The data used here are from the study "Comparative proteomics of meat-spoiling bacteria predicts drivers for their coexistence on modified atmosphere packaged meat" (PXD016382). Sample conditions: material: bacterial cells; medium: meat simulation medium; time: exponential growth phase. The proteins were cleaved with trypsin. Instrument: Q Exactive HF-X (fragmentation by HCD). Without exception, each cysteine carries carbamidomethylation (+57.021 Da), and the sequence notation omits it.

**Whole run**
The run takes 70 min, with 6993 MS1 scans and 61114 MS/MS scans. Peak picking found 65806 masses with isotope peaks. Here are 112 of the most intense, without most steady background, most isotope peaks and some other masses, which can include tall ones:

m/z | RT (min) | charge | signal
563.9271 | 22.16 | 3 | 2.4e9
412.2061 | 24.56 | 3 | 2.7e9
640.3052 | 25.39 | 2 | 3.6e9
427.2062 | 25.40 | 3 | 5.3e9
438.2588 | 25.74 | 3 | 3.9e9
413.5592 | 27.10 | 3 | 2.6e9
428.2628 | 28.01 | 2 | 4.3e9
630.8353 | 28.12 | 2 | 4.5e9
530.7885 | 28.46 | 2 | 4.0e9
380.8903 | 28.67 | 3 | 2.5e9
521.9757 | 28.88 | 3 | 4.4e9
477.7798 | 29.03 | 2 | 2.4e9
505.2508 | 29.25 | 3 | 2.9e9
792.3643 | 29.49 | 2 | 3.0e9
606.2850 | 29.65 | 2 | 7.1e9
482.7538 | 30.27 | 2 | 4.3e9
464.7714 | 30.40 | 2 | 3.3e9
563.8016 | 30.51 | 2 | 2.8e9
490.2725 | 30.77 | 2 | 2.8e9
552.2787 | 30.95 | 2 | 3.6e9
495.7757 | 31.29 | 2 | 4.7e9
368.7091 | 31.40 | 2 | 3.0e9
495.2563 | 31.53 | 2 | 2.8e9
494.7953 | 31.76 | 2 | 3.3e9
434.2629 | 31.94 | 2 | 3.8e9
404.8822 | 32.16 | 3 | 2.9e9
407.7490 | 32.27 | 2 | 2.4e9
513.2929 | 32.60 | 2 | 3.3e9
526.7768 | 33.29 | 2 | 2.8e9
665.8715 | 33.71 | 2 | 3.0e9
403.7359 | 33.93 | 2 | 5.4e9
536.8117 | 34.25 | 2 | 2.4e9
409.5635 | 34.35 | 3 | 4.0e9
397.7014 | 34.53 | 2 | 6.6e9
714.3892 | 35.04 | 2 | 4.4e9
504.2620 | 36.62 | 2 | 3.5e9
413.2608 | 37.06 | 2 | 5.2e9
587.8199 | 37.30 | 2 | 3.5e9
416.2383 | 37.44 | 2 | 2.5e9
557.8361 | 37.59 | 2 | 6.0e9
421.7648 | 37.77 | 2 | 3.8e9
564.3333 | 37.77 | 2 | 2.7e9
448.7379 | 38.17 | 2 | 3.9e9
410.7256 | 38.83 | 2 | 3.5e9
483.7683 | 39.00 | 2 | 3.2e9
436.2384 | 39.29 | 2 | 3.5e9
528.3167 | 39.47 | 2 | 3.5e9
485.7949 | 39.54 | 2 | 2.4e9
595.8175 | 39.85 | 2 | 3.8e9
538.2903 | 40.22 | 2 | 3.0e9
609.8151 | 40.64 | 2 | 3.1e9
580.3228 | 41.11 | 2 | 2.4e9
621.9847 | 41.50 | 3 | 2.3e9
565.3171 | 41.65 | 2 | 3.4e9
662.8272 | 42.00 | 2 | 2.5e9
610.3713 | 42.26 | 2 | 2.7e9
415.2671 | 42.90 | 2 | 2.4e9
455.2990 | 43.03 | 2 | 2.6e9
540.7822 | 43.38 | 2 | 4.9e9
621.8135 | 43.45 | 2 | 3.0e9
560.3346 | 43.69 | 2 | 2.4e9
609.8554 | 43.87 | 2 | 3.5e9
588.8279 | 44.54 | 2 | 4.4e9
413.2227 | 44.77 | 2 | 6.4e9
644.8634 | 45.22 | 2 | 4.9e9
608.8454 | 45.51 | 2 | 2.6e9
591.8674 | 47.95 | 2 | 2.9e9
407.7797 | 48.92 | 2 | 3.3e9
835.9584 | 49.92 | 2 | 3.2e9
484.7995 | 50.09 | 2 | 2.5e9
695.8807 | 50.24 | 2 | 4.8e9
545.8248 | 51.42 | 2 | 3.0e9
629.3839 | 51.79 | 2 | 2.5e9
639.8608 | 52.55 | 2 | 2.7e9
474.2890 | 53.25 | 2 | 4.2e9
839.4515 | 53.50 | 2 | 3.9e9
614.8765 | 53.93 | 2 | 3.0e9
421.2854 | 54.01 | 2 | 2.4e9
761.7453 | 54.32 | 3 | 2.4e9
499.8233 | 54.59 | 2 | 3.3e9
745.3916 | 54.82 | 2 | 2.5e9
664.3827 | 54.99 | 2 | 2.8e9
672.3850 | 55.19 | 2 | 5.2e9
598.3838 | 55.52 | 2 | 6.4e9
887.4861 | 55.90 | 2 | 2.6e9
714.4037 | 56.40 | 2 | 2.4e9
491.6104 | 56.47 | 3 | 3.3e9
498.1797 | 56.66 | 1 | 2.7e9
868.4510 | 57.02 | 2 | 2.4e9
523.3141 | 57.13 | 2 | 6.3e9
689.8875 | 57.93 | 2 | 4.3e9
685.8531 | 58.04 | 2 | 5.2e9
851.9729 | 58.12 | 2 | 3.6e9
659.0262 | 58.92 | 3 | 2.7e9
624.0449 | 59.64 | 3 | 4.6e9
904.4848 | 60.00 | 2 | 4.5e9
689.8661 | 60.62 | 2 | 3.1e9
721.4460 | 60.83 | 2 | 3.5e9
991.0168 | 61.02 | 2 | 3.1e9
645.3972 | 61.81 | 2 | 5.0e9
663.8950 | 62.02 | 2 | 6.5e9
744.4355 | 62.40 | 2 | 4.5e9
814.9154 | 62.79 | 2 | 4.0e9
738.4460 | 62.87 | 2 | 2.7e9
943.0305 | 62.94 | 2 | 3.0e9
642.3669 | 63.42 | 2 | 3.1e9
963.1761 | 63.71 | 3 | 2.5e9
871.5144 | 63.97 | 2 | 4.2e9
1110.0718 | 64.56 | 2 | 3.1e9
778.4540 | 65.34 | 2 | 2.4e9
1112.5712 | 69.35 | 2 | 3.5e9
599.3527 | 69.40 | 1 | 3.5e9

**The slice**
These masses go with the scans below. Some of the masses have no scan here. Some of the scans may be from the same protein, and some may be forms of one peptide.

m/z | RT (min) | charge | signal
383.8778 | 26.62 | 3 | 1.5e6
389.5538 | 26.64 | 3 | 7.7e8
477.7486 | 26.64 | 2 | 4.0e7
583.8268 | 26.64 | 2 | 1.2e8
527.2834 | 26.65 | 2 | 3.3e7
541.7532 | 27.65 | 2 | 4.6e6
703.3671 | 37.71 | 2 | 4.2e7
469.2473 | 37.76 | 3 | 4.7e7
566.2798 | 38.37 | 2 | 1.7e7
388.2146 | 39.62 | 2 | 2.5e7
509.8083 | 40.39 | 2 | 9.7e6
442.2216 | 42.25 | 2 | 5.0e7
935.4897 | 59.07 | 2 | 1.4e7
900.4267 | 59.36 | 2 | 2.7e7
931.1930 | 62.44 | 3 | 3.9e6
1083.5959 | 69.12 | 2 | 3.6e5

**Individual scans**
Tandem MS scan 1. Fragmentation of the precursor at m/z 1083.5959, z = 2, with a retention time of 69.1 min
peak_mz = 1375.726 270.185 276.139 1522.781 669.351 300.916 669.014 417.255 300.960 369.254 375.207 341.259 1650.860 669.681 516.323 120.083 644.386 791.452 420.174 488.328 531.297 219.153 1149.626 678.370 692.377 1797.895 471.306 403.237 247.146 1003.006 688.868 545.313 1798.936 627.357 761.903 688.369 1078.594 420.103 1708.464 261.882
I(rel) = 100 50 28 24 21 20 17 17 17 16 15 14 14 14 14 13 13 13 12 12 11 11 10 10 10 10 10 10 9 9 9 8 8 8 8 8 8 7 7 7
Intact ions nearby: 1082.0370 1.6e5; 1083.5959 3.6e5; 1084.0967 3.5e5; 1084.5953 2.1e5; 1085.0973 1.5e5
Fragment ions:
m/z 1078.594: y9
m/z 1149.626: y10 +A
m/z 1375.726: y12 +PE
m/z 688.369: y12(2+)
m/z 1522.781: y13 +F
m/z 761.903: y13(2+)
m/z 1650.860: y14 +Q
m/z 270.185: b3 +VGI
m/z 369.254: b4 +V
m/z 516.323: b5 +F
m/z 644.386: b6 +Q
m/z 791.452: b7 +F
m/z 627.357: b6-17
m/z 341.259: a4
m/z 488.328: a5
m/z 219.153: int VF-28
m/z 247.146: int VF
m/z 276.139: int FQ
m/z 375.207: int VFQ
m/z 417.255: int GIVF
m/z 120.083: Imm-F
m/z 688.868: y12(2+) M+1
Best match: VGIVFQFPEAQLFEETIAK
Posterior probability: 0.90
From: Energy-coupling factor transporter ATP-binding protein EcfA2 (CKN69_03790, A0A7Z8G6C0)

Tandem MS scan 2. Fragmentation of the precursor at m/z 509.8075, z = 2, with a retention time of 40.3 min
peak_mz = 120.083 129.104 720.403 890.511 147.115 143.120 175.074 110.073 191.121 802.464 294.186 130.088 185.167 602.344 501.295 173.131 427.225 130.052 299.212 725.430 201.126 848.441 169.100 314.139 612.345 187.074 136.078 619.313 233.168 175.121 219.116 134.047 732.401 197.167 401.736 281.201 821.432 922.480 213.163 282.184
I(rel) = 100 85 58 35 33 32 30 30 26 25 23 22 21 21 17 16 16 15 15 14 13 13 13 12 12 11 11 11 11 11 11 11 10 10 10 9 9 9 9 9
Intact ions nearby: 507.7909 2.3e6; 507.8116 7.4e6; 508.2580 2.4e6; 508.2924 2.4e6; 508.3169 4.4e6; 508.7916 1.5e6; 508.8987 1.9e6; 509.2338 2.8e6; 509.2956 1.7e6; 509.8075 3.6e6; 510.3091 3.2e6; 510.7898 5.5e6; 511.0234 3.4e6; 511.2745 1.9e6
Fragment ions:
m/z 147.115: y1 +K
m/z 294.186: y2 +F
m/z 720.403: y6
m/z 890.511: y8 +GL
m/z 299.212: b3 +KGL
m/z 612.345: b6 +PSE
m/z 725.430: b7 +I
m/z 129.104: y1-18
m/z 130.088: y1-17
m/z 169.100: b2-17
m/z 281.201: b3-18
m/z 282.184: b3-17
m/z 501.295: precursor-17(2+)
m/z 314.139: int PSE
m/z 427.225: int LPSE
m/z 120.083: Imm-F
Best match: KGLPSEIFK
Posterior probability: 0.99
From: Energy-coupling factor transporter ATP-binding protein EcfA2 (CKN69_03790, A0A7Z8G6C0)

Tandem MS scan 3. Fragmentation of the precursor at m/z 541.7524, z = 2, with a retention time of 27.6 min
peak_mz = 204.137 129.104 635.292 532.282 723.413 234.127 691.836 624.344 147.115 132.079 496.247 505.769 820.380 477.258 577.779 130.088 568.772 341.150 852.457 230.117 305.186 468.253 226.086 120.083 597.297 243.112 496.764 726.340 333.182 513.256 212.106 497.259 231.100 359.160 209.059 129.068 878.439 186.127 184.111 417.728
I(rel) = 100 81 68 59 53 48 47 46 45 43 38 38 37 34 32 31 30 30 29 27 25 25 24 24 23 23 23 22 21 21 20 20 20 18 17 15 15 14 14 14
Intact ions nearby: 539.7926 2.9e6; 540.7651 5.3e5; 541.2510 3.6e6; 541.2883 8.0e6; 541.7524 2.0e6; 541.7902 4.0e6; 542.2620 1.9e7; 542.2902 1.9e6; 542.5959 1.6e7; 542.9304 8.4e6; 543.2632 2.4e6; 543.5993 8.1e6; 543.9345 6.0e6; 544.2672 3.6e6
Fragment ions:
m/z 147.115: y1 +K
m/z 204.137: y2 +G
m/z 333.182: y3 +E
m/z 820.380: y8
m/z 130.088: y1-17
m/z 234.127: a2
m/z 120.083: Imm-F
Best match: NFGATEEEGK at M+1
Posterior probability: 0.65
From: Energy-coupling factor transporter ATP-binding protein EcfA2 (CKN69_03790, A0A7Z8G6C0), if the peptide is right

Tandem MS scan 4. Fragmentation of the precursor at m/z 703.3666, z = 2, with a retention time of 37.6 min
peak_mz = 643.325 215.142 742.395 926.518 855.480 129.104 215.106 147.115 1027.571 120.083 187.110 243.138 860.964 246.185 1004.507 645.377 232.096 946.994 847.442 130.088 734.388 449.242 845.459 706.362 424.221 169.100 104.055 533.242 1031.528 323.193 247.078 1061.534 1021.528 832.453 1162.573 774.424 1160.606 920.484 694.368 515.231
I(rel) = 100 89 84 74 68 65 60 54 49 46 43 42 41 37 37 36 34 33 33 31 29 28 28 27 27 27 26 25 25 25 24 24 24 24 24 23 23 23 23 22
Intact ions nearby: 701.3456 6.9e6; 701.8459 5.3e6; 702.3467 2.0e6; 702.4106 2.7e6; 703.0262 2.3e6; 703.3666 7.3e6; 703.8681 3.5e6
Fragment ions:
m/z 147.115: y1 +K
m/z 449.242: y5
m/z 643.325: y7 +GH
m/z 742.395: y8 +V
m/z 855.480: y9 +L
m/z 926.518: y10 +A
m/z 1027.571: y11 +T
m/z 232.096: b3 +SGS
m/z 129.104: y1-18
m/z 130.088: y1-17
m/z 187.110: y2-17
m/z 533.242: b6-18
m/z 694.368: precursor-18(2+)
m/z 120.083: Imm-F
Best match: SGSFTALVGHTGSGK
Posterior probability: 0.99
From: Energy-coupling factor transporter ATP-binding protein EcfA2 (CKN69_03790, A0A7Z8G6C0)

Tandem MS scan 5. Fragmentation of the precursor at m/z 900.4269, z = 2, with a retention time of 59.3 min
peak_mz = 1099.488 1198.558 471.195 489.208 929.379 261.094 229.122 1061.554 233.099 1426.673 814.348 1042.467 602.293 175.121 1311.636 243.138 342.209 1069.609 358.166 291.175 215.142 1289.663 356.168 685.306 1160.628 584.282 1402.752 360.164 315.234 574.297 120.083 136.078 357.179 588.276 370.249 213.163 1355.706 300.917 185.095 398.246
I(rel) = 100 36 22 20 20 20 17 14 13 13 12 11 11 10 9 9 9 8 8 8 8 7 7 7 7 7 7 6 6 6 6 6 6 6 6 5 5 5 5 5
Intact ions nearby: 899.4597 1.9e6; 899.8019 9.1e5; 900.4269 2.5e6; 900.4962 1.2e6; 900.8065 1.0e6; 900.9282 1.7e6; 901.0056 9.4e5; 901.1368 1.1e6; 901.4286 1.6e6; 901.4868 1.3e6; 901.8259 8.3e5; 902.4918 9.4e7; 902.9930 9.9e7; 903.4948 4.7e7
Fragment ions:
m/z 175.121: y1 +R
m/z 685.306: y5
m/z 814.348: y6 +E
m/z 929.379: y7 +D
m/z 1042.467: y8 +L
m/z 1099.488: y9 +G
m/z 1198.558: y10 +V
m/z 1311.636: y11 +L
m/z 1426.673: y12 +D
m/z 261.094: b2 +EM
m/z 489.208: b4 +LD
m/z 602.293: b5 +L
m/z 356.168: b3-18
m/z 471.195: b4-18
m/z 584.282: b5-18
m/z 233.099: a2
m/z 574.297: a5
m/z 213.163: int LV
m/z 229.122: int LD
m/z 342.209: int LDL
m/z 358.166: int LDE
m/z 360.164: int MLD
m/z 136.078: Imm-Y
Best match: EMLDLVGLDESYMER
Posterior probability: 0.99
From: Energy-coupling factor transporter ATP-binding protein EcfA2 (CKN69_03790, A0A7Z8G6C0)

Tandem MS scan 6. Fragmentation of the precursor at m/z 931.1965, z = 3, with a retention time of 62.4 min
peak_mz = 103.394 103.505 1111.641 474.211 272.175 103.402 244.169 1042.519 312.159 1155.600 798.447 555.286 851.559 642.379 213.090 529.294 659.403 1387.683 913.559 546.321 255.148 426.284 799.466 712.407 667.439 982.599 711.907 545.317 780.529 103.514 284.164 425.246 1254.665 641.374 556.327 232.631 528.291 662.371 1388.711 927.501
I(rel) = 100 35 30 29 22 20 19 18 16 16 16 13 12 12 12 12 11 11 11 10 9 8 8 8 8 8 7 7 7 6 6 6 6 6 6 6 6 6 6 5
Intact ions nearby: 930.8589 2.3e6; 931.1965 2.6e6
Fragment ions:
m/z 244.169: y2 +PK
m/z 798.447: y8
m/z 927.501: y9 +E
m/z 1042.519: y10 +D
m/z 1155.600: y11 +L
m/z 1254.665: y12 +V
m/z 667.439: b7
m/z 780.529: b8 +L
m/z 851.559: b9 +A
m/z 426.284: b9(2+)
m/z 982.599: b10 +M
m/z 1111.641: b11 +E
m/z 556.327: b11(2+)
m/z 662.371: b13(2+) +PD
m/z 711.907: b14(2+) +V
m/z 312.159: int PDV
m/z 425.246: int PDVL
m/z 555.286: int PTAGLD
m/z 712.407: b14(2+) M+1
Best match: RVAIAGVLAMEPDVLVLDEPTAGLDPK at M+2
Posterior probability: 0.90
From: Energy-coupling factor transporter ATP-binding protein EcfA2 (CKN69_03790, A0A7Z8G6C0)

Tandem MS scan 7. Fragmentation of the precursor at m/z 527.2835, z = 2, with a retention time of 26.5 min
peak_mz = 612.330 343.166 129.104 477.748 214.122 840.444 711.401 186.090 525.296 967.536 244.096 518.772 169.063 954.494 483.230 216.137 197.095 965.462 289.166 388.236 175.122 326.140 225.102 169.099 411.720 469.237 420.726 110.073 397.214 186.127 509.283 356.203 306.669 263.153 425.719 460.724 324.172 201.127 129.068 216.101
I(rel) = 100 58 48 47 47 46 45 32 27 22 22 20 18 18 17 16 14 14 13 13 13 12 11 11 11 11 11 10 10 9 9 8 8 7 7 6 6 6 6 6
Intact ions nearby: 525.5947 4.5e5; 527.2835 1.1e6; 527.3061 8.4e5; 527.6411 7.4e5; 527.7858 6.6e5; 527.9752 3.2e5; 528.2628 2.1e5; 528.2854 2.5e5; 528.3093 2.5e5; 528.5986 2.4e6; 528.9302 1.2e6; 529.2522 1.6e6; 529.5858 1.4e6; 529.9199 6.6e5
Fragment ions:
m/z 175.122: y1 +R
m/z 289.166: y2 +N
m/z 388.236: y3 +V
m/z 525.296: y4 +H
m/z 263.153: y4(2+)
m/z 612.330: y5 +S
m/z 306.669: y5(2+)
m/z 711.401: y6 +V
m/z 356.203: y6(2+)
m/z 840.444: y7 +E
m/z 420.726: y7(2+)
m/z 954.494: y8 +N
m/z 477.748: y8(2+)
m/z 214.122: b2 +VN
m/z 343.166: b3 +E
m/z 411.720: y7-18(2+)
m/z 469.237: y8-17(2+)
m/z 197.095: b2-17
m/z 326.140: b3-17
m/z 186.127: a2
m/z 518.772: precursor-17(2+)
m/z 216.101: int NE-28
m/z 225.102: int SH
m/z 244.096: int NE
m/z 324.172: int VSH
m/z 110.073: Imm-H
Best match: VNEVSHVNR
Posterior probability: 0.99
From: GMP synthase [glutamine-hydrolyzing] (guaA, A0A5F0MV55)

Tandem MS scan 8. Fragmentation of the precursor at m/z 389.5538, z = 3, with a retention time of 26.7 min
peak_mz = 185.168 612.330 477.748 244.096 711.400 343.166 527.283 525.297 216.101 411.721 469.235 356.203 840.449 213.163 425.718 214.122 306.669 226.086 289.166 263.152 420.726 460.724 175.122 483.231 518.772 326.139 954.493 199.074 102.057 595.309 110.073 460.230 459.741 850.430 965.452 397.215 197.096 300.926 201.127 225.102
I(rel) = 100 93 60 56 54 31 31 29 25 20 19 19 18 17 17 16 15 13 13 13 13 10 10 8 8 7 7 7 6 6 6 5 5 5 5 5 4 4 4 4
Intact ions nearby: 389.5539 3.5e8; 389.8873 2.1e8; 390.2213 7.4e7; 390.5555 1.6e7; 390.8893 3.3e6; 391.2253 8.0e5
Relative to scan 7, this peptide measures about 113.09 Da heavier. The two peak together, so the shorter may have broken off the longer in the ion source. Shared peaks include scan 7's y5, y5(2+), y6, y6(2+), y7, y7(2+), y8 and y8(2+).
Fragment ions:
m/z 175.122: y1 +R
m/z 289.166: y2 +N
m/z 525.297: y4 +HV
m/z 263.152: y4(2+)
m/z 612.330: y5 +S
m/z 306.669: y5(2+)
m/z 711.400: y6 +V
m/z 356.203: y6(2+)
m/z 840.449: y7 +E
m/z 420.726: y7(2+)
m/z 954.493: y8 +N
m/z 477.748: y8(2+)
m/z 527.283: y9(2+) +V
m/z 213.163: b2 +IV
m/z 595.309: y5-17
m/z 411.721: y7-18(2+)
m/z 469.235: y8-17(2+)
m/z 518.772: y9-17(2+)
m/z 185.168: a2
m/z 214.122: int VN
m/z 216.101: int NE-28
m/z 225.102: int SH
m/z 226.086: int NE-18
m/z 244.096: int NE
m/z 343.166: int VNE
m/z 102.057: Imm-E
m/z 110.073: Imm-H
Best match: IVNEVSHVNR
Posterior probability: 0.99
From: GMP synthase [glutamine-hydrolyzing] (guaA, A0A5F0MV55)

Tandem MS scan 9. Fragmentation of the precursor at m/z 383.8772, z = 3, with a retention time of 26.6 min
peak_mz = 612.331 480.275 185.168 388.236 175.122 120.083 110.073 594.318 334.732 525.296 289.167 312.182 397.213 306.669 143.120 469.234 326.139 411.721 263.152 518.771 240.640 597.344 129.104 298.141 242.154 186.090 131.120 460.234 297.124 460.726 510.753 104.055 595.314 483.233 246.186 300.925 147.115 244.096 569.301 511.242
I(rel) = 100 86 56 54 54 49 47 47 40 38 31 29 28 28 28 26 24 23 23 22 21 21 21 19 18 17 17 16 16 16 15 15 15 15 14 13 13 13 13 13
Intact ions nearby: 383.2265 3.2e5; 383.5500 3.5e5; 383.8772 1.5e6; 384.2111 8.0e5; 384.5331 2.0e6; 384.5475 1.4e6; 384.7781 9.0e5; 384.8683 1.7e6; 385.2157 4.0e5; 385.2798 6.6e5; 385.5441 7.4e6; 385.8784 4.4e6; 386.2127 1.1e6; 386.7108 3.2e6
Relative to scan 8, this peptide measures about 17.03 Da lighter. Shared peaks include that scan's y1, y2, y4, y4(2+), y5 and y5(2+). Moved by the same mass, divided by the ion's charge: scan 8's y8(2+) to 469.234, y9(2+) to 518.771.
Fragment ions:
m/z 175.122: y1 +R
m/z 289.167: y2 +N
m/z 388.236: y3 +V
m/z 525.296: y4 +H
m/z 263.152: y4(2+)
m/z 612.331: y5 +S
m/z 306.669: y5(2+)
m/z 469.234: y8(2+) +N[-17.0265]EV
m/z 518.771: y9(2+) +V
m/z 594.318: y5-18
m/z 411.721: y7-18(2+)
m/z 460.234: y8-18(2+)
m/z 460.726: y8-17(2+)
m/z 185.168: a2
m/z 326.139: int VN[-17.0265]E
m/z 110.073: Imm-H
Best match: IVN[-17.0265]EVSHVNR
Posterior probability: 0.70
From: GMP synthase [glutamine-hydrolyzing] (guaA, A0A5F0MV55), if the peptide is right

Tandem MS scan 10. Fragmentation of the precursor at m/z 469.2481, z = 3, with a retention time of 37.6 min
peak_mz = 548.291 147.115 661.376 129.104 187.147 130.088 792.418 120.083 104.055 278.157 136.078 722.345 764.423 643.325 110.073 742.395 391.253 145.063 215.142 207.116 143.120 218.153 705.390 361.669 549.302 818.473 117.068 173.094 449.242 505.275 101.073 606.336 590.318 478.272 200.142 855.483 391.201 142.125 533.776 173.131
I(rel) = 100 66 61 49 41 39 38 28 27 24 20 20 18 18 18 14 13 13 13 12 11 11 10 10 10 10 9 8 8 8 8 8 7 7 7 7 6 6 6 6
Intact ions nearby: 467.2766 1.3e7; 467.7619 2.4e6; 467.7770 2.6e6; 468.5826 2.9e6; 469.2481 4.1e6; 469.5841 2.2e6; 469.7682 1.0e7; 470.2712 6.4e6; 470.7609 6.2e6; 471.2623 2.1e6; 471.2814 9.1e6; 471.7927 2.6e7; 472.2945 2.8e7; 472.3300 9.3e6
The same neutral mass as scan 4, in a different charge state and at about the same time. The peaks in common include that scan's y1, y5, y7, y8 and y9.
Fragment ions:
m/z 147.115: y1 +K
m/z 449.242: y5
m/z 643.325: y7 +GH
m/z 742.395: y8 +V
m/z 855.483: y9 +L
m/z 145.063: b2 +SG
m/z 129.104: y1-18
m/z 130.088: y1-17
m/z 117.068: a2
m/z 110.073: Imm-H
m/z 120.083: Imm-F
Best match: SGSFTALVGHTGSGK
Posterior probability: 0.90
From: Energy-coupling factor transporter ATP-binding protein EcfA2 (CKN69_03790, A0A7Z8G6C0)

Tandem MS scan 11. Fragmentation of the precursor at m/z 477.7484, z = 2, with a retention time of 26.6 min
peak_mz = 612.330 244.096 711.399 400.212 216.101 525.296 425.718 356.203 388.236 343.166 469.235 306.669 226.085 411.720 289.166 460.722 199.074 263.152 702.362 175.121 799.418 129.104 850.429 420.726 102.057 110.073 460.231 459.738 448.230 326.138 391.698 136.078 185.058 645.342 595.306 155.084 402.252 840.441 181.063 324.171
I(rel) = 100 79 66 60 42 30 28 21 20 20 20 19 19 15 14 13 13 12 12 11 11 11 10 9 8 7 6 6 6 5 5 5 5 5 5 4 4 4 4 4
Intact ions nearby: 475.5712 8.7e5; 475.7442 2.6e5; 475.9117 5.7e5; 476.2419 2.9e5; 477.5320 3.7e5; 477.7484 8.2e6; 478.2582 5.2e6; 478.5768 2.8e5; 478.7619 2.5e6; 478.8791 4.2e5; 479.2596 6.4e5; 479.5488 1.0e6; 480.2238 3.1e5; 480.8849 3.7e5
Relative to scan 7, this peptide measures about 99.07 Da lighter. The two peak together, so the shorter may have broken off the longer in the ion source. Shared peaks include that scan's y4, y4(2+), y5, y5(2+), y6, y6(2+), y7 and y7(2+). Shifted by that mass: that scan's b3 to 244.096 (b2 here).
Fragment ions:
m/z 175.121: y1 +R
m/z 289.166: y2 +N
m/z 388.236: y3 +V
m/z 525.296: y4 +H
m/z 263.152: y4(2+)
m/z 612.330: y5 +S
m/z 306.669: y5(2+)
m/z 711.399: y6 +V
m/z 356.203: y6(2+)
m/z 840.441: y7 +E
m/z 420.726: y7(2+)
m/z 244.096: b2 +NE
m/z 343.166: b3 +V
m/z 595.306: y5-17
m/z 411.720: y7-18(2+)
m/z 226.085: b2-18
m/z 326.138: b3-17
m/z 216.101: a2
m/z 469.235: precursor-17(2+)
m/z 324.171: int VSH
m/z 102.057: Imm-E
m/z 110.073: Imm-H
Best match: NEVSHVNR
Posterior probability: 0.99
From: GMP synthase [glutamine-hydrolyzing] (guaA, A0A5F0MV55)

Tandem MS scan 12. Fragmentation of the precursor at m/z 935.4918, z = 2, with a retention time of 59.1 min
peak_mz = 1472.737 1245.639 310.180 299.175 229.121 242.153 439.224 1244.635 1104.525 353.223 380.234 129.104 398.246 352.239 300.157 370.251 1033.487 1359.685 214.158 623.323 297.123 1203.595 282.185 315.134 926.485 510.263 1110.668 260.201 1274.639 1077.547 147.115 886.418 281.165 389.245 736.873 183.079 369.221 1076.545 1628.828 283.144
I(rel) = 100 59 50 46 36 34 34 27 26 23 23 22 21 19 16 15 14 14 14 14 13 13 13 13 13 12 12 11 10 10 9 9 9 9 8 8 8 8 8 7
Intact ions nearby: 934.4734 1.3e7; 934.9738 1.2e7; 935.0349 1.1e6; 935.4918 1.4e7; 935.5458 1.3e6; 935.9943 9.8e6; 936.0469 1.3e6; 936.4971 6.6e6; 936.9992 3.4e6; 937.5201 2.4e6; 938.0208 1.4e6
Fragment ions:
m/z 886.418: y7
m/z 1033.487: y8 +F
m/z 1104.525: y9 +A
m/z 1203.595: y10 +V
m/z 1274.639: y11 +A
m/z 1472.737: y13 +PT
m/z 736.873: y13(2+)
m/z 1628.828: y15 +GV
m/z 242.153: b2 +QL
m/z 299.175: b3 +G
m/z 398.246: b4 +V
m/z 281.165: b3-18
m/z 380.234: b4-18
m/z 214.158: a2
m/z 370.251: a4
m/z 926.485: precursor-18(2+)
m/z 369.221: int VPTA
Best match: QLGVPTAVAFSNYFEAR
Posterior probability: 0.99
From: Energy-coupling factor transporter ATP-binding protein EcfA2 (CKN69_03790, A0A7Z8G6C0)

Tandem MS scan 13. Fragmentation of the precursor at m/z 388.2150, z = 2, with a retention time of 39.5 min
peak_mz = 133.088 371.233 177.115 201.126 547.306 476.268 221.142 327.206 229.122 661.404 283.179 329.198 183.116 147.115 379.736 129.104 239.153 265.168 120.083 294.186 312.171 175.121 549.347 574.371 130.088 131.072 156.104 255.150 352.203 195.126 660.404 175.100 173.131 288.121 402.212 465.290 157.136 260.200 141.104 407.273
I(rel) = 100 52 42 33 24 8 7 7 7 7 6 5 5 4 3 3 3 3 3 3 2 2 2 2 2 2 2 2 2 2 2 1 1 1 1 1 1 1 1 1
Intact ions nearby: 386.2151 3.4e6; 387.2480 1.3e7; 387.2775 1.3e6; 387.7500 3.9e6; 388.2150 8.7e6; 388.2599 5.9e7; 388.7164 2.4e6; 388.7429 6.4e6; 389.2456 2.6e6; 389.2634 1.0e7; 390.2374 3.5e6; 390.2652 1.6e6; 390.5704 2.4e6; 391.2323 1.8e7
Fragment ions:
m/z 175.121: y1 +R
m/z 329.198: y3 +GP
m/z 476.268: y4 +F
m/z 547.306: y5 +A
m/z 229.122: b2 +DI
m/z 255.150: y2-17
m/z 312.171: y3-17
m/z 201.126: a2
m/z 120.083: Imm-F
Best match: DIAFGPR
Posterior probability: 0.98
From: Energy-coupling factor transporter ATP-binding protein EcfA2 (CKN69_03790, A0A7Z8G6C0)

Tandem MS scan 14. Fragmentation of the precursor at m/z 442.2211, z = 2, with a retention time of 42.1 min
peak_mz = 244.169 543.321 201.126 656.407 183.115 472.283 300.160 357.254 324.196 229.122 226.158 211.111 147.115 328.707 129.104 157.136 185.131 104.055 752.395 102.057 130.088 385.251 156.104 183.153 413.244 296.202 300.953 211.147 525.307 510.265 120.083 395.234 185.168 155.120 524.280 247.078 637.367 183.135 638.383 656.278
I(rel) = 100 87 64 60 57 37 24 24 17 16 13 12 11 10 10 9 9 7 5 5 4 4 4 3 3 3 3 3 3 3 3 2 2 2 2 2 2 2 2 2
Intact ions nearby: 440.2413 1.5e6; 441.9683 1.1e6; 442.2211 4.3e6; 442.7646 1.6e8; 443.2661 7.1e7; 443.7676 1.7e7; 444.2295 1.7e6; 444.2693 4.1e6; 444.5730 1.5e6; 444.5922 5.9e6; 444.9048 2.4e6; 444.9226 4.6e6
Fragment ions:
m/z 147.115: y1 +K
m/z 524.280: y4 +TFE
m/z 637.367: y5 +I
m/z 752.395: y6 +D
m/z 247.078: b2 +MD
m/z 129.104: y1-18
m/z 130.088: y1-17
m/z 102.057: Imm-E
m/z 104.055: Imm-M
m/z 120.083: Imm-F
Best match: MDITFEK
Posterior probability: 0.90
From: Energy-coupling factor transporter ATP-binding protein EcfA2 (CKN69_03790, A0A7Z8G6C0)
Another precursor seems to contribute: EVLADLPK (2+, m/z 442.77): b2 229.122, y2 244.169, y3 357.254, b4 413.244, y4 472.283, y5 543.321, y6 656.407

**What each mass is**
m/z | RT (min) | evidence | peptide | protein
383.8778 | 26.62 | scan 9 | IVN[-17.0265]EVSHVNR (uncertain) | guaA, if the peptide is right
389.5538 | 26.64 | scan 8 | IVNEVSHVNR | guaA
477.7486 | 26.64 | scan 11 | NEVSHVNR | guaA
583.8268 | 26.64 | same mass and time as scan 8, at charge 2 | IVNEVSHVNR | guaA
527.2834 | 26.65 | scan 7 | VNEVSHVNR | guaA
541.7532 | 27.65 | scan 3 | NFGATEEEGK at M+1 (uncertain) | Energy-coupling factor transporter ATP-binding protein EcfA2 (A0A7Z8G6C0), if the peptide is right
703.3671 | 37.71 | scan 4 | SGSFTALVGHTGSGK | Energy-coupling factor transporter ATP-binding protein EcfA2 (A0A7Z8G6C0)
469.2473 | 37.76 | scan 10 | SGSFTALVGHTGSGK | Energy-coupling factor transporter ATP-binding protein EcfA2 (A0A7Z8G6C0)
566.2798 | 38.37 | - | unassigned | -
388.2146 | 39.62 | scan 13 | DIAFGPR | Energy-coupling factor transporter ATP-binding protein EcfA2 (A0A7Z8G6C0)
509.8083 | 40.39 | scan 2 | KGLPSEIFK | Energy-coupling factor transporter ATP-binding protein EcfA2 (A0A7Z8G6C0)
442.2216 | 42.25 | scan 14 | MDITFEK | Energy-coupling factor transporter ATP-binding protein EcfA2 (A0A7Z8G6C0)
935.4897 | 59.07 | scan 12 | QLGVPTAVAFSNYFEAR | Energy-coupling factor transporter ATP-binding protein EcfA2 (A0A7Z8G6C0)
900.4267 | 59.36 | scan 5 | EMLDLVGLDESYMER | Energy-coupling factor transporter ATP-binding protein EcfA2 (A0A7Z8G6C0)
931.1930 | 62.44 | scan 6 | RVAIAGVLAMEPDVLVLDEPTAGLDPK at M+2 | Energy-coupling factor transporter ATP-binding protein EcfA2 (A0A7Z8G6C0)
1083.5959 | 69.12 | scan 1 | VGIVFQFPEAQLFEETIAK | Energy-coupling factor transporter ATP-binding protein EcfA2 (A0A7Z8G6C0)

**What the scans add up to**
- Scans 1, 2, 4, 5, 6, 10, 12, 13 and 14: 8 peptides of Energy-coupling factor transporter ATP-binding protein EcfA2 (CKN69_03790, A0A7Z8G6C0). These scans cover residues 1-7, 32-46, 87-112, 127-141, 153-179, 227-235 and 244-260 of its 291 residues. Scan 3 may belong here too.
- Scans 7, 8 and 11: 3 peptides of GMP synthase [glutamine-hydrolyzing] (guaA, A0A5F0MV55). These scans cover residues 487-496 of its 512 residues. Scan 9 may belong here too.